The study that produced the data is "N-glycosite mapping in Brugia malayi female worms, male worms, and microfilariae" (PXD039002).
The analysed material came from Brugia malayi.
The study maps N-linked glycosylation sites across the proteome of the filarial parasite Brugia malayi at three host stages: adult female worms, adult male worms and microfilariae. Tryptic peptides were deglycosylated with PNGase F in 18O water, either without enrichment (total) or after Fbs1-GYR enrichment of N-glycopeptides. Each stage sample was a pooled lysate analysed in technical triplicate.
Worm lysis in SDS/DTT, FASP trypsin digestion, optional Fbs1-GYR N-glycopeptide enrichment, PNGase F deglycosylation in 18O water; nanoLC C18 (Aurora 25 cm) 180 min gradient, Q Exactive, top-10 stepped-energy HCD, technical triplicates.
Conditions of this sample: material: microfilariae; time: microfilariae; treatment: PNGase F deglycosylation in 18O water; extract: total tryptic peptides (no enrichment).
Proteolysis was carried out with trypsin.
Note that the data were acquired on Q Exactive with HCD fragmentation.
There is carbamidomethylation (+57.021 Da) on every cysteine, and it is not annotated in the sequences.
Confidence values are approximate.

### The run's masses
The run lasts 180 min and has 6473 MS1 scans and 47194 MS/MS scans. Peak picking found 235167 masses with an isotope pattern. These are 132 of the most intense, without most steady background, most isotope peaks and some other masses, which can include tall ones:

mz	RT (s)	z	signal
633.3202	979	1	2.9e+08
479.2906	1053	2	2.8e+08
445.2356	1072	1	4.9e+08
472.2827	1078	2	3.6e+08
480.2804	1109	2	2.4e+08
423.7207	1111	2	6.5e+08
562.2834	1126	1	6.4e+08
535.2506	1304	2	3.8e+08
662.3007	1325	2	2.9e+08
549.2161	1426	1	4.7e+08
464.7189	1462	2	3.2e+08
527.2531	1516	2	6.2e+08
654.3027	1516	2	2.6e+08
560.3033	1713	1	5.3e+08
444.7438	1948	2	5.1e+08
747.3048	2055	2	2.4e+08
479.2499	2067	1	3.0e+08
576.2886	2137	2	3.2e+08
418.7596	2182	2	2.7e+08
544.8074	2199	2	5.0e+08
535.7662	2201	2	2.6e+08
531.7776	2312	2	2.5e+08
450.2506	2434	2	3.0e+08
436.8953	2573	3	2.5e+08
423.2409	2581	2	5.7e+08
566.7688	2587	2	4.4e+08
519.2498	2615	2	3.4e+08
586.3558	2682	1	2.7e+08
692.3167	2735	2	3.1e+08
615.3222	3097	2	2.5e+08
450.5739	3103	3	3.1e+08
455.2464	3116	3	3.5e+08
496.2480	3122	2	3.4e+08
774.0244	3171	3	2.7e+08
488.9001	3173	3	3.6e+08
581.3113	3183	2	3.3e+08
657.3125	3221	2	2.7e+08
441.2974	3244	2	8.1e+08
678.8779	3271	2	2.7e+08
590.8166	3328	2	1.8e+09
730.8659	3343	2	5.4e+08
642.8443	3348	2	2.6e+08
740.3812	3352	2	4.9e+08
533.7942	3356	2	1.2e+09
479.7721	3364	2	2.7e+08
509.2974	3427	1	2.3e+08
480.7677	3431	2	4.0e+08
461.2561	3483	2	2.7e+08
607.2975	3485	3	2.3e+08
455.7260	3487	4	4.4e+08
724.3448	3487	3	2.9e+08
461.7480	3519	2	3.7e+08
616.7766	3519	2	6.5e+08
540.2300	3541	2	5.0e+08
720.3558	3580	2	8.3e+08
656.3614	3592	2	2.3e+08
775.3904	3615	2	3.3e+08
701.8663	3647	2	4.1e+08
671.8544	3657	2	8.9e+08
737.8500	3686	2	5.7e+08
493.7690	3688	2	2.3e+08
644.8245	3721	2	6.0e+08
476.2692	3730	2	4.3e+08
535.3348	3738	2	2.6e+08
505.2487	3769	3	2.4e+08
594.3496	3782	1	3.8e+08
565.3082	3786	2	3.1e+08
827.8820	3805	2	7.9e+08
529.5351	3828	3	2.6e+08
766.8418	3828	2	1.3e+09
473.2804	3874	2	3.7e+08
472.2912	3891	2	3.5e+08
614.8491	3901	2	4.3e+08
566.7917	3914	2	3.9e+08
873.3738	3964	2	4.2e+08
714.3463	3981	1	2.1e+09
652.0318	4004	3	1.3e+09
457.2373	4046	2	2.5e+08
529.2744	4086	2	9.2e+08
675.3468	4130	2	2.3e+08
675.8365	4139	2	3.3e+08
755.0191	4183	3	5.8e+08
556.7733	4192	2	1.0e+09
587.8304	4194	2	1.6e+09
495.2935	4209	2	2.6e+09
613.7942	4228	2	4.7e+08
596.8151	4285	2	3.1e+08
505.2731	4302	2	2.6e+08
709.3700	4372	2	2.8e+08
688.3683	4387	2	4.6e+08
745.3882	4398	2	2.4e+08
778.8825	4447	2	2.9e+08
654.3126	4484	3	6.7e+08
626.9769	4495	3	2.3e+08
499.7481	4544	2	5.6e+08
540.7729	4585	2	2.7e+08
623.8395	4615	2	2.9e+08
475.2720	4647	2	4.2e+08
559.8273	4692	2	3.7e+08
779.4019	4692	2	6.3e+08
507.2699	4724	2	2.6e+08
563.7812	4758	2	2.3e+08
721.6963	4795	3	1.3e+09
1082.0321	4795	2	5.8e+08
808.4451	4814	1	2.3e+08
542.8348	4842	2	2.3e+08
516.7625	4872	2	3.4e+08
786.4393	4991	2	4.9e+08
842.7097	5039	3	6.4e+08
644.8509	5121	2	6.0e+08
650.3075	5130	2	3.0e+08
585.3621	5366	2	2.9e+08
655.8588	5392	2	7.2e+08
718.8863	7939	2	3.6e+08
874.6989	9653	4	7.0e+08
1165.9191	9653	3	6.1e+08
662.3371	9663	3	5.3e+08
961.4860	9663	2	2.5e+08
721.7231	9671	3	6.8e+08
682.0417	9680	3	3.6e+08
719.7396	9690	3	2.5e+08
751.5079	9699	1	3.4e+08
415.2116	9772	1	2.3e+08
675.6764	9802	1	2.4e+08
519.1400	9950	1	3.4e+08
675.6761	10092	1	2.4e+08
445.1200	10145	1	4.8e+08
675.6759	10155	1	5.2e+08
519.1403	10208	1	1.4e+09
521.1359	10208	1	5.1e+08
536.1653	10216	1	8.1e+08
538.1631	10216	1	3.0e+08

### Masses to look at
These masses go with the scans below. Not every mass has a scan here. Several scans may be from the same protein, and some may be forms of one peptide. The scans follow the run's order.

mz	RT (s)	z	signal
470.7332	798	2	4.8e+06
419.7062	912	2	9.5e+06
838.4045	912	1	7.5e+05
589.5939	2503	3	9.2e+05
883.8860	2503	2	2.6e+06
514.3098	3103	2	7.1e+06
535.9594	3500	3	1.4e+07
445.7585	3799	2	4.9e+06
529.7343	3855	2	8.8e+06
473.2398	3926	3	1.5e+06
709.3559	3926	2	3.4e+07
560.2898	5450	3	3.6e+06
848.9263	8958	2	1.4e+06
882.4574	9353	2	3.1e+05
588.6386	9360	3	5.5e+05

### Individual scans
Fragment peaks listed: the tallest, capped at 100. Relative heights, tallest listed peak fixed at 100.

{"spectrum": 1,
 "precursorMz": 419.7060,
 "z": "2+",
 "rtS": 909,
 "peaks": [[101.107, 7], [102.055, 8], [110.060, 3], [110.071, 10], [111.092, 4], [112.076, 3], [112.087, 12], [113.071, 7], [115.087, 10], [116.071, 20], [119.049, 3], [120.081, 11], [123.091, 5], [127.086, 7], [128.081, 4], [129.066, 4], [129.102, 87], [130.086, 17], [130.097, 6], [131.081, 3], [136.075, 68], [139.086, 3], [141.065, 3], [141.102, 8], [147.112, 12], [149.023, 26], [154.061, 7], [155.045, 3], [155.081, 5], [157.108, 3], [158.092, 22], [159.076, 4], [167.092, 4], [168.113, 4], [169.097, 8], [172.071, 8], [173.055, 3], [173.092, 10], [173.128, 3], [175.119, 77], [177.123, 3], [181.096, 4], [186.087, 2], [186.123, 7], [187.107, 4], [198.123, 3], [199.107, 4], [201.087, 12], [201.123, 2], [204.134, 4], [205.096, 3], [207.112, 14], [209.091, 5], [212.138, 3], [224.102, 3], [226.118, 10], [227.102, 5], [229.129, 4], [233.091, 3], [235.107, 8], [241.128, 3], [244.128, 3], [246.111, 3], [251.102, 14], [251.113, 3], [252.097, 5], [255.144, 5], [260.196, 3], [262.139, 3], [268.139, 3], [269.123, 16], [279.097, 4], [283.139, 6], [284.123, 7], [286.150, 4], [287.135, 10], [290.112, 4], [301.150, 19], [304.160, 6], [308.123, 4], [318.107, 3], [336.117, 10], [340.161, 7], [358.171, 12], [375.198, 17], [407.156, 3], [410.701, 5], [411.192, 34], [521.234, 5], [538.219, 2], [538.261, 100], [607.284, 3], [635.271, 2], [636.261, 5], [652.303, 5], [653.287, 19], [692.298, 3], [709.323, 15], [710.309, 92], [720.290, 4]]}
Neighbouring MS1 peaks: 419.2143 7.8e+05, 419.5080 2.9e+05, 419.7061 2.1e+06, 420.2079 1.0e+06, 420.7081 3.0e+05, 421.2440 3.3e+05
ID: GKDGNYGK [95%]
From: Pseudouridine synthase (Bm4880, A0A0J9Y8C8)
Assignments: Imm-K (101.11); y1-H2O (129.10); y1-NH3 (130.09); Imm-Y (136.08); y1 (147.11); b2-H2O (168.11); b2-NH3 (169.10); b2 (186.12); y2-NH3 (187.11); y2 (204.13); b3-H2O (283.14); b3-NH3 (284.12); b3 (301.15); b4-H2O (340.16); b4 (358.17); parent-H2O++ (410.70); parent-NH3++ (411.19); y5-NH3 (521.23); y5 (538.26); a6 (607.28); b6 (635.27); y6-NH3 (636.26); y6 (653.29); b7 (692.30)

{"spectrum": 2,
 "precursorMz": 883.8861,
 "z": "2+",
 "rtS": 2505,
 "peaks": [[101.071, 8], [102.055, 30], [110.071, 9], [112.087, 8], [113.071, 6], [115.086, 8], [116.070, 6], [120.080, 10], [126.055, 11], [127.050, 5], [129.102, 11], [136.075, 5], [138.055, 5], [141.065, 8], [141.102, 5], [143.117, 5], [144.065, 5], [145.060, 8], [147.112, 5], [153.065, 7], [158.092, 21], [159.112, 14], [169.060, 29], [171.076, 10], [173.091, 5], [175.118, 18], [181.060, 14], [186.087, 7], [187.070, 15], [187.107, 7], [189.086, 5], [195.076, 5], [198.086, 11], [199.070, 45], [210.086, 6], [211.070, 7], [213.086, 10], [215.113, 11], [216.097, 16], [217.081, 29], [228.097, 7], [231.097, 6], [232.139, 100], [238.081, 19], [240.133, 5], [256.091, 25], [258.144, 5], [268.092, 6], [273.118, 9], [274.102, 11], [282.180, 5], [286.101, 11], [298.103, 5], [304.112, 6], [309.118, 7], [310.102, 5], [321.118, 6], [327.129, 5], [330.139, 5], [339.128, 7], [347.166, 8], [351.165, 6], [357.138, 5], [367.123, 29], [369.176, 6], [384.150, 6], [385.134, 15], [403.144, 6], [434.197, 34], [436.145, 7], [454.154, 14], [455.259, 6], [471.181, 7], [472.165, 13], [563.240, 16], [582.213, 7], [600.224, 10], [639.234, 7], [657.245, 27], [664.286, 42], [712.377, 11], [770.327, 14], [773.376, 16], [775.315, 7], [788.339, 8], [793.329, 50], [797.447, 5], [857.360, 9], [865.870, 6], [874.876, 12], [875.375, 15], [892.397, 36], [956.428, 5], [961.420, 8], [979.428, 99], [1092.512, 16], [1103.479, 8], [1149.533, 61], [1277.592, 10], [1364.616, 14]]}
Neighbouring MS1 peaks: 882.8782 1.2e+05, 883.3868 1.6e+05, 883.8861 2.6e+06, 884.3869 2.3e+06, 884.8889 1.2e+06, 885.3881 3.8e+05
ID: EGSESQGLSVETESDGR [99%]
From: C2H2-type domain-containing protein (Bm17841, A0A4E9FQW8)
Assignments: Imm-Q (101.07); a1 (102.06); Imm-R-NH3 (112.09); internal-GS-H2O (127.05); internal-GS (145.06); y1-NH3 (158.09); internal-SV-CO (159.11); b2-H2O (169.06); y1 (175.12); internal-QG (186.09); b2 (187.07); internal-SV (187.11); internal-SE-CO (189.09); internal-SQ-H2O (198.09); internal-SE-H2O (199.07); internal-ET-H2O (213.09); y2-NH3 (215.11); internal-SQ (216.10); internal-SE (217.08); internal-ET (231.10); y2 (232.14); internal-GLS-H2O (240.13); b3-H2O (256.09); internal-GLS (258.14); internal-SQG (273.12); b3 (274.10); internal-SES-H2O (286.10); internal-SES (304.11); y3-NH3 (330.14); y3 (347.17); b4-H2O (385.13); b4 (403.14); y4 (434.20); b5-H2O (472.17); y5 (563.24); b6-H2O (600.22); b7-H2O (657.25); y6 (664.29); b8-H2O (770.33); y7-H2O (775.32); b8 (788.34); y7 (793.33); b9-H2O (857.36); parent-H2O++ (874.88); b9 (875.38); y8 (892.40); b10-H2O (956.43); y9-H2O (961.42); y9 (979.43); y10 (1092.51); b11 (1103.48); y11 (1149.53); y12 (1277.59); y13 (1364.62)

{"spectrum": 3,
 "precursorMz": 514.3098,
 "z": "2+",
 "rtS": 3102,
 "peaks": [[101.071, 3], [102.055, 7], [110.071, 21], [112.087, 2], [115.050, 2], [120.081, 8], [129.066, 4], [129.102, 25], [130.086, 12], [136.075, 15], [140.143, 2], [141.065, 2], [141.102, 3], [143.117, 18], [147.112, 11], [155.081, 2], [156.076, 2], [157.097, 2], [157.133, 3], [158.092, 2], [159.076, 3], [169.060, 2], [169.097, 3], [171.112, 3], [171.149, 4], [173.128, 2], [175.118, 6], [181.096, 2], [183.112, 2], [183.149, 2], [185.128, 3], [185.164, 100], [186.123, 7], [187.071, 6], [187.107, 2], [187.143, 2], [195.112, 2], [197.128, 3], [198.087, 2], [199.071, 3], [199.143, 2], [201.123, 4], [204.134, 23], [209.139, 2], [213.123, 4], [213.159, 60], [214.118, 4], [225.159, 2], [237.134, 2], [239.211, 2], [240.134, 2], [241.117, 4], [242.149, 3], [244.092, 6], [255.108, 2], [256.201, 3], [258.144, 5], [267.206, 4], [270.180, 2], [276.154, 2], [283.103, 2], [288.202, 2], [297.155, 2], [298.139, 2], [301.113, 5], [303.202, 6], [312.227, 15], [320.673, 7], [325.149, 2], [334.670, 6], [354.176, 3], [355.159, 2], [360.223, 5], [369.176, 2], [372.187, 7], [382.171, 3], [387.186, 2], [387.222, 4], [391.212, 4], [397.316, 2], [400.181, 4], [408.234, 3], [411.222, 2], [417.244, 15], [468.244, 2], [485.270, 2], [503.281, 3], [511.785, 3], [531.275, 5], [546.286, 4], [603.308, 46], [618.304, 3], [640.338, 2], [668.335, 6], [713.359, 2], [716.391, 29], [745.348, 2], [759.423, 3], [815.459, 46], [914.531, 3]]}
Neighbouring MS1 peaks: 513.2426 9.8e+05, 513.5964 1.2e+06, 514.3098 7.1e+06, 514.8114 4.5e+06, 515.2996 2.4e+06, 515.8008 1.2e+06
ID: LVVIGEGGVGK [99%]
From: BMA-RAS-2 (bma-ras-2, A0A0H5S0W7)
Assignments: Imm-E (102.06); internal-GG (115.05); y1-H2O (129.10); y1-NH3 (130.09); internal-IG-CO (143.12); y1 (147.11); internal-GV (157.10); internal-GE-CO (159.08); internal-GE-H2O (169.06); internal-IG (171.11); internal-VV-CO (171.15); a2 (185.16); y2-H2O (186.12); internal-GE (187.07); y2-NH3 (187.11); internal-VV (199.14); y2 (204.13); b2 (213.16); internal-GGV (214.12); internal-GEG (244.09); internal-VIG (270.18); internal-GEGG (301.11); y3 (303.20); b3 (312.23); y4 (360.22); y9++ (408.23); y5 (417.24); y6 (546.29); y7 (603.31); y8 (716.39); y9 (815.46); y10 (914.53)

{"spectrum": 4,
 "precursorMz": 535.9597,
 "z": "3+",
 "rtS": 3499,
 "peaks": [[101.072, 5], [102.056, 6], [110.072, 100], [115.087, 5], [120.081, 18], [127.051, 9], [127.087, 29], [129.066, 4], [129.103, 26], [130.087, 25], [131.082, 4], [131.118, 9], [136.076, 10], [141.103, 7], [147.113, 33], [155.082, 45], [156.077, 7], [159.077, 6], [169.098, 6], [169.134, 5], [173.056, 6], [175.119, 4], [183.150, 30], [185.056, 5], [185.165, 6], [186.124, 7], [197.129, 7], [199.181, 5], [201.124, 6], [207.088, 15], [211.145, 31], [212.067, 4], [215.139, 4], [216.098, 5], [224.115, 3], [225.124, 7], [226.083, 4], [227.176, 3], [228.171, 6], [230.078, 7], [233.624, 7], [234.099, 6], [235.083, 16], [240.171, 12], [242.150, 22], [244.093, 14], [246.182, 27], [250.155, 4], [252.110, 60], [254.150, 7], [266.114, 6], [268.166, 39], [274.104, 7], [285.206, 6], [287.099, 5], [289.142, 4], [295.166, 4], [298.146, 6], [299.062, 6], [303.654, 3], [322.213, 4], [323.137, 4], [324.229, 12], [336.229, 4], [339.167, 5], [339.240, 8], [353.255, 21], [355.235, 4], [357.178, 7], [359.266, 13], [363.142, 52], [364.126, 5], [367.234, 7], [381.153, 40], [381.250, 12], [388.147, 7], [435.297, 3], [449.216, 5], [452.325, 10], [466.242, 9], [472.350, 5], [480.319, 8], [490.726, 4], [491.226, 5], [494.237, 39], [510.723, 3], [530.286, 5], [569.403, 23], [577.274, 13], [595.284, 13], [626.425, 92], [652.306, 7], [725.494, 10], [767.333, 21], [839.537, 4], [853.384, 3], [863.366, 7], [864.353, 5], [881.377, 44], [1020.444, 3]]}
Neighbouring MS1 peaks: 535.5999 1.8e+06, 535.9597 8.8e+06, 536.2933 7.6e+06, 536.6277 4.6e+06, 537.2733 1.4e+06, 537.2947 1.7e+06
ID: HNEITGDNVGPLIVK [99%]
From: Bm6130 (bma-cisd-1, A0A0H5S7X8)
Assignments: Imm-E (102.06); Imm-H (110.07); internal-GP-CO (127.09); y1-H2O (129.10); y1-NH3 (130.09); internal-TG-CO (131.08); y1 (147.11); internal-GP (155.08); internal-TG (159.08); internal-GD (173.06); internal-PL-CO (183.15); internal-IT-H2O (197.13); internal-LI-CO (199.18); internal-PL (211.15); internal-IT (215.14); internal-NE-CO (216.10); a2 (224.12); internal-NE-H2O (226.08); internal-LI (227.18); y2-H2O (228.17); internal-DN (230.08); b2-H2O (234.10); b2-NH3 (235.08); internal-NE (244.09); y2 (246.18); b2 (252.11); internal-VGP (254.15); internal-GPL (268.17); internal-TGD (274.10); y5++ (285.21); internal-GDN (287.10); b5-H2O++ (289.14); b5++ (298.15); internal-PLI (324.23); internal-NEI-H2O (339.17); internal-NEI (357.18); y3 (359.27); b3-H2O (363.14); b3-NH3 (364.13); internal-VGPL (367.23); b3 (381.15); internal-GPLI (381.25); internal-TGDN (388.15); a4 (466.24); y4 (472.35); b9++ (490.73); b9++ M+1 (491.23); b4 (494.24); b10-NH3++ (510.72); parent-NH3+++ (530.29); y5 (569.40); b5-H2O (577.27); b5 (595.28); y6 (626.43); b6 (652.31); y7 (725.49); b7 (767.33); y8 (839.54); a8 (853.38); b8-H2O (863.37); b8-NH3 (864.35); b8 (881.38); b10-NH3 (1020.44)

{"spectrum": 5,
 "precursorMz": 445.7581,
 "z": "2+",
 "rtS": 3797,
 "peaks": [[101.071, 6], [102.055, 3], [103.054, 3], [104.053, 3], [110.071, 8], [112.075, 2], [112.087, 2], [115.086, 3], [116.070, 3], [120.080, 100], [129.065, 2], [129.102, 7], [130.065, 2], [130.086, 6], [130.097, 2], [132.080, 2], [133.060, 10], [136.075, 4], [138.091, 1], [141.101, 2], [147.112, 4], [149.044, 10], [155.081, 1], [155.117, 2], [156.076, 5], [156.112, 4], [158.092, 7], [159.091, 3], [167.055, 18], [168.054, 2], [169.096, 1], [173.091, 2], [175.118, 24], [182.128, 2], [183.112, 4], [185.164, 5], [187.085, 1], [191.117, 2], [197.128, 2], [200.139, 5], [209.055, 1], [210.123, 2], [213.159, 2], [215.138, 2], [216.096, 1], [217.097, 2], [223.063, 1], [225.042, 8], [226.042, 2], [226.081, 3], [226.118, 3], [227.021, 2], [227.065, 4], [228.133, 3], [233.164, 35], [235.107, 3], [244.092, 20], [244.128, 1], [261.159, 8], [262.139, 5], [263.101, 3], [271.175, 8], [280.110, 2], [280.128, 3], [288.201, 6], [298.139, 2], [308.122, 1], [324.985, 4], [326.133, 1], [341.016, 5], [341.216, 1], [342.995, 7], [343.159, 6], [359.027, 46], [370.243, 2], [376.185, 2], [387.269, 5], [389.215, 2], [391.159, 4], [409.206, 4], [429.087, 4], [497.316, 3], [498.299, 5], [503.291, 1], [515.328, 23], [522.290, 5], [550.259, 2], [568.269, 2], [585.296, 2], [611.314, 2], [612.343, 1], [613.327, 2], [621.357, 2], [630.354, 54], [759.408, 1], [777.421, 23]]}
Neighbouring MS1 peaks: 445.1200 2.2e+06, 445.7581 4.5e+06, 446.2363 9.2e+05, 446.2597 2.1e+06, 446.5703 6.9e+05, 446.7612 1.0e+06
ID: LFDQVLR [99%]
From: BMA-RAS-2 (bma-ras-2, A0A0H5S0W7)
Assignments: Imm-Q (101.07); Imm-R-NH3 (112.09); Imm-F (120.08); y1-NH3 (158.09); y1 (175.12); internal-VL-CO (185.16); internal-QV-CO (200.14); internal-VL (213.16); internal-DQ-CO (216.10); internal-QV (228.13); a2 (233.16); internal-FD-CO (235.11); internal-DQ (244.09); b2 (261.16); internal-FD (263.10); y2-NH3 (271.18); y2 (288.20); internal-QVL (341.22); internal-DQV (343.16); y3-NH3 (370.24); b3 (376.19); y3 (387.27); y6++ (389.22); internal-FDQ (391.16); y4-H2O (497.32); y4-NH3 (498.30); y4 (515.33); b5-H2O (585.30); y5-H2O (612.34); y5-NH3 (613.33); y5 (630.35); y6-H2O (759.41); y6 (777.42)

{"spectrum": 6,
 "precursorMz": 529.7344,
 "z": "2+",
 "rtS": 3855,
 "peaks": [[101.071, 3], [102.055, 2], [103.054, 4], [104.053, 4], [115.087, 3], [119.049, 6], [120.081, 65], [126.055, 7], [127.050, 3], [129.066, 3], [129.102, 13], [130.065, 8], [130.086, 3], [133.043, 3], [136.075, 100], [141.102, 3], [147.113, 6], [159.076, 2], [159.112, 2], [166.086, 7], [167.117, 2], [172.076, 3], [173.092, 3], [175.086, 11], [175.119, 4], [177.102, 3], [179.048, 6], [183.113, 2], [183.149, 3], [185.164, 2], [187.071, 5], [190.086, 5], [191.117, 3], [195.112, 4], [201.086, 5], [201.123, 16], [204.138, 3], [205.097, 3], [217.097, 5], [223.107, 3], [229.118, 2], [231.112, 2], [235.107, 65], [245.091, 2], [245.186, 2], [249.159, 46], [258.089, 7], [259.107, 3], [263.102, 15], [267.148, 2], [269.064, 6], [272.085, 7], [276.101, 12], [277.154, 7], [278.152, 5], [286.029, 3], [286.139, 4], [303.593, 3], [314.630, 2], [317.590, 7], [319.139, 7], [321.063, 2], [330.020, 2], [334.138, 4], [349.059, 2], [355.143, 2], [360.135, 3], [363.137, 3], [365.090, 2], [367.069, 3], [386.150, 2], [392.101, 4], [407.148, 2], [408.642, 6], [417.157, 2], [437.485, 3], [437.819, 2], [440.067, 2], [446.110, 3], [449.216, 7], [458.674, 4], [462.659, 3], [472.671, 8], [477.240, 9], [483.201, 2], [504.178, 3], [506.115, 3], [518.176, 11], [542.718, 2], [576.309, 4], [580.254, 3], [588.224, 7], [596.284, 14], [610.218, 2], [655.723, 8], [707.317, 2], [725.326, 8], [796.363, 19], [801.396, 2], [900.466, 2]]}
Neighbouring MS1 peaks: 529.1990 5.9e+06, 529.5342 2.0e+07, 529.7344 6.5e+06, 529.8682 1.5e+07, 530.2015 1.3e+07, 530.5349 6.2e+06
ID: DFAEFGNMK [99%]
From: C2H2-type domain-containing protein (Bm17841, A0A4E9FQW8)
Assignments: Imm-E (102.06); Imm-M (104.05); Imm-F (120.08); y1-H2O (129.10); y1-NH3 (130.09); y1 (147.11); a2 (235.11); b2-H2O (245.09); b2 (263.10); y2 (278.15); internal-FGN (319.14); b3 (334.14); y4 (449.22); y5 (596.28); y6-H2O (707.32); y6 (725.33); y7 (796.36)
Likely co-fragmented peptide: KSDIDEIVLVGGSTR (3+), giving y1 (175.12); y5 (477.24); y6 (576.31); b7 (801.40); b8 (900.47)

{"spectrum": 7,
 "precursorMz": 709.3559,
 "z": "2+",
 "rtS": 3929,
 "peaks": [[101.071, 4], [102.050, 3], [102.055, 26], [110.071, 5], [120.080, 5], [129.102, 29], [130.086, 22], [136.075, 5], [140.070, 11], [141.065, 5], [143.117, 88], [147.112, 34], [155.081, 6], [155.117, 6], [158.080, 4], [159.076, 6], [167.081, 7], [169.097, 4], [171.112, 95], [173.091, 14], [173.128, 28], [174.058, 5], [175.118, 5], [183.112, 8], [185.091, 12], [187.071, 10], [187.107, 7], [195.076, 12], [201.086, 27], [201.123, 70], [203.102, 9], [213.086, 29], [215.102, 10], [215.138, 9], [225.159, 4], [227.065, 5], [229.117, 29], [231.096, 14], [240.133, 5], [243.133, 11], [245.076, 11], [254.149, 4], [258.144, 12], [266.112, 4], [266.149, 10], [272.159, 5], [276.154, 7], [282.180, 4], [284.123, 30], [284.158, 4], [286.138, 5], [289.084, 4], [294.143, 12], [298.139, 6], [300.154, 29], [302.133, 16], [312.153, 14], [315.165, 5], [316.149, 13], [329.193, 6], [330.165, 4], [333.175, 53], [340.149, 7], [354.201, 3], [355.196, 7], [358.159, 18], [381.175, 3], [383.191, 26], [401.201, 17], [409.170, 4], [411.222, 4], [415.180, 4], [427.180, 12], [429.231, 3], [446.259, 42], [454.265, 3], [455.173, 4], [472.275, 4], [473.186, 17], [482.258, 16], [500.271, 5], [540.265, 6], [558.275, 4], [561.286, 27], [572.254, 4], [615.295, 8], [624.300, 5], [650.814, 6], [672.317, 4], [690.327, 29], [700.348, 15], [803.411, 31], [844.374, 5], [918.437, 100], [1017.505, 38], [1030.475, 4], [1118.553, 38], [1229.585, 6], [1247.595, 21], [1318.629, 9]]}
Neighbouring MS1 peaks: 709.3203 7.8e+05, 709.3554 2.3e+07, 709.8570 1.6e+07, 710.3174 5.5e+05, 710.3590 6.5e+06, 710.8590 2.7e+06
ID: VAETVDLEDIGEK [99%]
From: Bm6130 (bma-cisd-1, A0A0H5S7X8)
Assignments: Imm-E (102.06); y1-H2O (129.10); y1-NH3 (130.09); a2 (143.12); y1 (147.11); internal-GE-CO (159.08); b2 (171.11); internal-AE-CO (173.09); internal-TV-CO (173.13); internal-TV-H2O (183.11); internal-GE (187.07); internal-VD-CO (187.11); internal-AE (201.09); internal-TV (201.12); internal-ET-CO (203.10); internal-ET-H2O (213.09); internal-VD (215.10); internal-LE-CO (215.14); internal-ED-H2O (227.07); internal-DL (229.12); internal-ET (231.10); internal-LE (243.13); internal-ED (245.08); y2-H2O (258.14); a3 (272.16); y2 (276.15); internal-AET-H2O (284.12); internal-DIG (286.14); b3 (300.15); internal-AET (302.13); internal-ETV-H2O (312.15); y3-H2O (315.17); y3-NH3 (316.15); internal-ETV (330.17); y3 (333.18); internal-DLE-H2O (340.15); internal-DLE (358.16); b4-H2O (383.19); b4 (401.20); internal-EDIG (415.18); y4-NH3 (429.23); y4 (446.26); a5 (472.28); internal-DLED (473.19); b5-H2O (482.26); b5 (500.27); y5 (561.29); b6 (615.30); y11++ (624.30); y12-H2O++ (650.81); y6-H2O (672.32); y6 (690.33); parent-H2O++ (700.35); y7 (803.41); y8 (918.44); y9 (1017.51); y10 (1118.55); y11-H2O (1229.59); y11 (1247.60); y12 (1318.63)

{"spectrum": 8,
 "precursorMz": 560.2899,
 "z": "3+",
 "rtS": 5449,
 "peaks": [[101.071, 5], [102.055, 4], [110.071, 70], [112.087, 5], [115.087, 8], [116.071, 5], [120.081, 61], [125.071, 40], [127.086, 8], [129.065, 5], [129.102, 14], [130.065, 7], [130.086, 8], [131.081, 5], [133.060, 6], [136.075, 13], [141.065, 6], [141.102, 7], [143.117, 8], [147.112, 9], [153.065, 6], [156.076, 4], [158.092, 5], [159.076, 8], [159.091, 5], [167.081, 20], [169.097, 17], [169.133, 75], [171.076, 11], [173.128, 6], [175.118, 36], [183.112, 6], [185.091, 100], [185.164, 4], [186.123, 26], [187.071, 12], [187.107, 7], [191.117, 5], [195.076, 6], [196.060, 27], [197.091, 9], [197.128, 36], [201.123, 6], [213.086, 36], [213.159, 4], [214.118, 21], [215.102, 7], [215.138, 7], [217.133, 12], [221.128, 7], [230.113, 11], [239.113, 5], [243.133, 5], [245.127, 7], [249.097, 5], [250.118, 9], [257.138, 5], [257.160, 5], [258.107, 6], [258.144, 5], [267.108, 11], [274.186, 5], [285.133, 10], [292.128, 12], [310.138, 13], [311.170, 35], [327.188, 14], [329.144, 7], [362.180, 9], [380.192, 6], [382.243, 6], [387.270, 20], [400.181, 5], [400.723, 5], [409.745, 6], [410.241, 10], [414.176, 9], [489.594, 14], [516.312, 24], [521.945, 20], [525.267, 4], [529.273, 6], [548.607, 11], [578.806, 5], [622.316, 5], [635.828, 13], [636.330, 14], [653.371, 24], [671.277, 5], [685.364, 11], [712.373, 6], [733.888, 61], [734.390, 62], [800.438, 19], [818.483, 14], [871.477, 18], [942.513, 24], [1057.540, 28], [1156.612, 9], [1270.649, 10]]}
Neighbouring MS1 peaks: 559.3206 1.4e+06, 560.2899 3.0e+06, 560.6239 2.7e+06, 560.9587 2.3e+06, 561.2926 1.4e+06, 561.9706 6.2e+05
ID: DPPVNVDAAFHELVR [99%]
From: BMA-RAS-2 (bma-ras-2, A0A0H5S0W7)
Assignments: Imm-E (102.06); Imm-H (110.07); Imm-R-NH3 (112.09); Imm-F (120.08); y1-NH3 (158.09); internal-DA-CO (159.08); internal-PV-CO (169.13); y1 (175.12); a2 (185.09); internal-LV-CO (185.16); internal-VN-CO (186.12); internal-DA (187.07); internal-VD-CO (187.11); b2-H2O (195.08); internal-PV (197.13); b2 (213.09); internal-LV (213.16); internal-VN (214.12); internal-VD (215.10); internal-EL-CO (215.14); internal-HE-CO (239.11); internal-EL (243.13); internal-HE-H2O (249.10); internal-FH-CO (257.14); y2-NH3 (257.16); internal-DAA (258.11); internal-HE (267.11); y2 (274.19); internal-FH (285.13); b3-H2O (292.13); b3 (310.14); internal-PVN (311.17); y5++ (327.19); internal-NVD (329.14); internal-HEL-H2O (362.18); internal-HEL (380.19); y3 (387.27); internal-NVDA (400.18); y6++ (400.72); internal-PVNV (410.24); internal-FHE (414.18); y13+++ (489.59); y4 (516.31); y14+++ (521.95); internal-PVNVD (525.27); y9++ (529.27); y10++ (578.81); b6 (622.32); y11++ (635.83); y11++ M+1 (636.33); y5 (653.37); y12++ (685.36); y13++ (733.89); y13++ M+1 (734.39); y6 (800.44); y7 (871.48); y8 (942.51); y9 (1057.54); y10 (1156.61); y11 (1270.65)

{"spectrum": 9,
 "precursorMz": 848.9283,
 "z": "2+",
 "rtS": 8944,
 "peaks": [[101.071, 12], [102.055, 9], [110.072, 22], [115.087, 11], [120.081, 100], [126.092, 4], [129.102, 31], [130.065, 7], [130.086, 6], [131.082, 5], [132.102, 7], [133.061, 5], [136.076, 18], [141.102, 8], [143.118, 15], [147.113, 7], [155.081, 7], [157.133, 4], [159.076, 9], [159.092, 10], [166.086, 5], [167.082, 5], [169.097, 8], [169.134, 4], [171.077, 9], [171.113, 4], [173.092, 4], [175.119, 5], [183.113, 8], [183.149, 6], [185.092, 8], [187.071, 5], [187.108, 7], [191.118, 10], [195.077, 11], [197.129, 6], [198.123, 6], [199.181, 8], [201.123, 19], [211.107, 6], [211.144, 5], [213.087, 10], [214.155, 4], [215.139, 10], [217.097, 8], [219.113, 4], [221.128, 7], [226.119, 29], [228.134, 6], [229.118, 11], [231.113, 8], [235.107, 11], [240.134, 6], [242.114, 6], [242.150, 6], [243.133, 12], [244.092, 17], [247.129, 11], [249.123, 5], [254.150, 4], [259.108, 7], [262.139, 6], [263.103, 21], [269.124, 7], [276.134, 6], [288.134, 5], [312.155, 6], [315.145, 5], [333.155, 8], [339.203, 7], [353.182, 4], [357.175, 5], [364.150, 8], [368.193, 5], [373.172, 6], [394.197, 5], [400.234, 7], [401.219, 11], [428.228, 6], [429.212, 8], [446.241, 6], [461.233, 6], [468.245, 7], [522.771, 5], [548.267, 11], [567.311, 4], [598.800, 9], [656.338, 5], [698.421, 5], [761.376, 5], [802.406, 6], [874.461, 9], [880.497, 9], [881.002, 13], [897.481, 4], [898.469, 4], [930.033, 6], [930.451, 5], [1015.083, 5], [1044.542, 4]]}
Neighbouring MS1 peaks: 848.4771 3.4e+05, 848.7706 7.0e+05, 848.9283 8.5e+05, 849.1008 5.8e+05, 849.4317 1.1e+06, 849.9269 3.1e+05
ID: QFGIIDQIETSAFDL [99%]
From: ATP-dependent Clp protease proteolytic subunit (bma-clpp-1, A0A0H5S7U2)
Assignments: a1 (101.07); Imm-E (102.06); Imm-F (120.08); y1 (132.10); y2-H2O (229.12); y2 (247.13); b2-NH3 (259.11); b2 (276.13); b3-H2O (315.15); b3 (333.16); internal-IDQ (357.18); y3 (394.20); b4-H2O (428.23); b4-NH3 (429.21); b4 (446.24); b6-H2O (656.34); b7 (802.41); b8-H2O (897.48); b8-NH3 (898.47); b9 (1044.54)

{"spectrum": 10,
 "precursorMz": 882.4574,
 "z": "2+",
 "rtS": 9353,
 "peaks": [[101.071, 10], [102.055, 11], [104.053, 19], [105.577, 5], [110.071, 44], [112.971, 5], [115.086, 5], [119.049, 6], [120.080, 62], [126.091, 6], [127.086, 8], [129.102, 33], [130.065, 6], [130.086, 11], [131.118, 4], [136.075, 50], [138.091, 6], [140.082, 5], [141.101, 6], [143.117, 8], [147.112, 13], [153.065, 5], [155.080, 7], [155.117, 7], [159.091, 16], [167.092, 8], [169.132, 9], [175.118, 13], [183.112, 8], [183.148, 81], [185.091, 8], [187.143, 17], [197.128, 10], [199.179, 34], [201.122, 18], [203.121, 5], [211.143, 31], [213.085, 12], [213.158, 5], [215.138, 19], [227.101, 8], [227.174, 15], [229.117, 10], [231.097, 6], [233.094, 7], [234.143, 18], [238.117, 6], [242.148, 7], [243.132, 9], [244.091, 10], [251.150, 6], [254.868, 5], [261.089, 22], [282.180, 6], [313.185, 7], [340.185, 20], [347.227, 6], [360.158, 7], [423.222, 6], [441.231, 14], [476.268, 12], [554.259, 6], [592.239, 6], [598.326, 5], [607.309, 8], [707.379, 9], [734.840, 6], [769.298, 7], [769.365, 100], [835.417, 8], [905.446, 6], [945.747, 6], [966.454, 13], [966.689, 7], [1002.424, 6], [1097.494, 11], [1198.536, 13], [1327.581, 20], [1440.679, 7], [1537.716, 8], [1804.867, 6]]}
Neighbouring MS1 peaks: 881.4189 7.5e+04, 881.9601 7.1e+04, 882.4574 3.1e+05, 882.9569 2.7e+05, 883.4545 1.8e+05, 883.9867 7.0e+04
ID: LLPIETMMEVMELSK [99%]
From: C2H2-type domain-containing protein (Bm17841, A0A4E9FQW8)
Assignments: Imm-E (102.06); Imm-M (104.05); y1-H2O (129.10); y1-NH3 (130.09); y1 (147.11); a2 (199.18); b2 (227.17); y2 (234.14); internal-PIE (340.19); y3 (347.23); internal-MEV (360.16); internal-PIET (441.23); y4 (476.27); y5 (607.31); y13++ (769.37); y7 (835.42); y8 (966.45); y9 (1097.49); y10 (1198.54); y11 (1327.58); y12 (1440.68); y13 (1537.72)

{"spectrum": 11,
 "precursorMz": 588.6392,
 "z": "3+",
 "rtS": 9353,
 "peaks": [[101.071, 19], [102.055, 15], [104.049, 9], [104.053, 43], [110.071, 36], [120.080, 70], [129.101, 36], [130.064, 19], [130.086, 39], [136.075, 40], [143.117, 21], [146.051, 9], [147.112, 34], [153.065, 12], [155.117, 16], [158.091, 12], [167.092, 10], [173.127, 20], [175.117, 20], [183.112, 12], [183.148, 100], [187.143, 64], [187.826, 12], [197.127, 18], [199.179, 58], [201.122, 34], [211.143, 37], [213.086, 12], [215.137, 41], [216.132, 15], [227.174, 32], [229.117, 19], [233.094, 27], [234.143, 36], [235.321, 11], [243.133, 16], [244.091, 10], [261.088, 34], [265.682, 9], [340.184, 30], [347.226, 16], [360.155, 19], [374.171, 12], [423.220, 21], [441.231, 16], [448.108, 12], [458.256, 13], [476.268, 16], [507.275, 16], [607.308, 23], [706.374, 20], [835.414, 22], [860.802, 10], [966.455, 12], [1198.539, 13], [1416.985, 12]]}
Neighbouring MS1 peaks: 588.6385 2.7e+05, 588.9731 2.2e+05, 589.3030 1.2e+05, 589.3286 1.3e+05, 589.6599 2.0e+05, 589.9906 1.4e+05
The same neutral mass as scan 10, at another charge and at about the same time. The peaks in common include scan 10's y1, y2, y3, y4, y5, y7, y8 and y10.
ID: LLPIETMMEVMELSK [99%]
From: C2H2-type domain-containing protein (Bm17841, A0A4E9FQW8)
Assignments: Imm-E (102.06); Imm-M (104.05); y1-H2O (129.10); y1-NH3 (130.09); y1 (147.11); a2 (199.18); y2-H2O (216.13); b2 (227.17); y2 (234.14); internal-PIE (340.18); y3 (347.23); internal-MEV (360.16); internal-MEL (374.17); internal-PIET (441.23); y4-H2O (458.26); y4 (476.27); y5 (607.31); y6 (706.37); y7 (835.41); y8 (966.46); y10 (1198.54)

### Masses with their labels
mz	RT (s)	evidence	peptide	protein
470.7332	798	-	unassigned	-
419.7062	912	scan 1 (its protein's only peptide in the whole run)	GKDGNYGK	Pseudouridine synthase (A0A0J9Y8C8) (rests on one peptide)
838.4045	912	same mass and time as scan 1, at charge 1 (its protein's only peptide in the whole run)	GKDGNYGK	Pseudouridine synthase (A0A0J9Y8C8) (rests on one peptide)
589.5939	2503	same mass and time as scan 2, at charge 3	EGSESQGLSVETESDGR	C2H2-type domain-containing protein (A0A4E9FQW8)
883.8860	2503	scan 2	EGSESQGLSVETESDGR	C2H2-type domain-containing protein (A0A4E9FQW8)
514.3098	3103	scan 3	LVVIGEGGVGK	bma-ras-2
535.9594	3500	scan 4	HNEITGDNVGPLIVK	bma-cisd-1
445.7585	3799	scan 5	LFDQVLR	bma-ras-2
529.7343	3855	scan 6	DFAEFGNMK	C2H2-type domain-containing protein (A0A4E9FQW8)
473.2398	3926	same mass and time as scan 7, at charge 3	VAETVDLEDIGEK	bma-cisd-1
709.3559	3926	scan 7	VAETVDLEDIGEK	bma-cisd-1
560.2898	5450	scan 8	DPPVNVDAAFHELVR	bma-ras-2
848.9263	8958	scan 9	QFGIIDQIETSAFDL	bma-clpp-1
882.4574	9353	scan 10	LLPIETMMEVMELSK	C2H2-type domain-containing protein (A0A4E9FQW8)
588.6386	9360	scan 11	LLPIETMMEVMELSK	C2H2-type domain-containing protein (A0A4E9FQW8)

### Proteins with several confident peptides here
- Scans 2, 6, 10 and 11: 3 peptides of C2H2-type domain-containing protein (Bm17841, A0A4E9FQW8). These scans cover residues 165-181, 188-202 and 520-528 of its 662 residues.
- Scans 3, 5 and 8: 3 peptides of BMA-RAS-2 (bma-ras-2, A0A0H5S0W7). These scans cover residues 19-29, 109-115 and 162-176 of its 212 residues.
- Scans 4 and 7: 2 peptides of Bm6130 (bma-cisd-1, A0A0H5S7X8). These scans cover residues 63-75 and 97-111 of its 115 residues.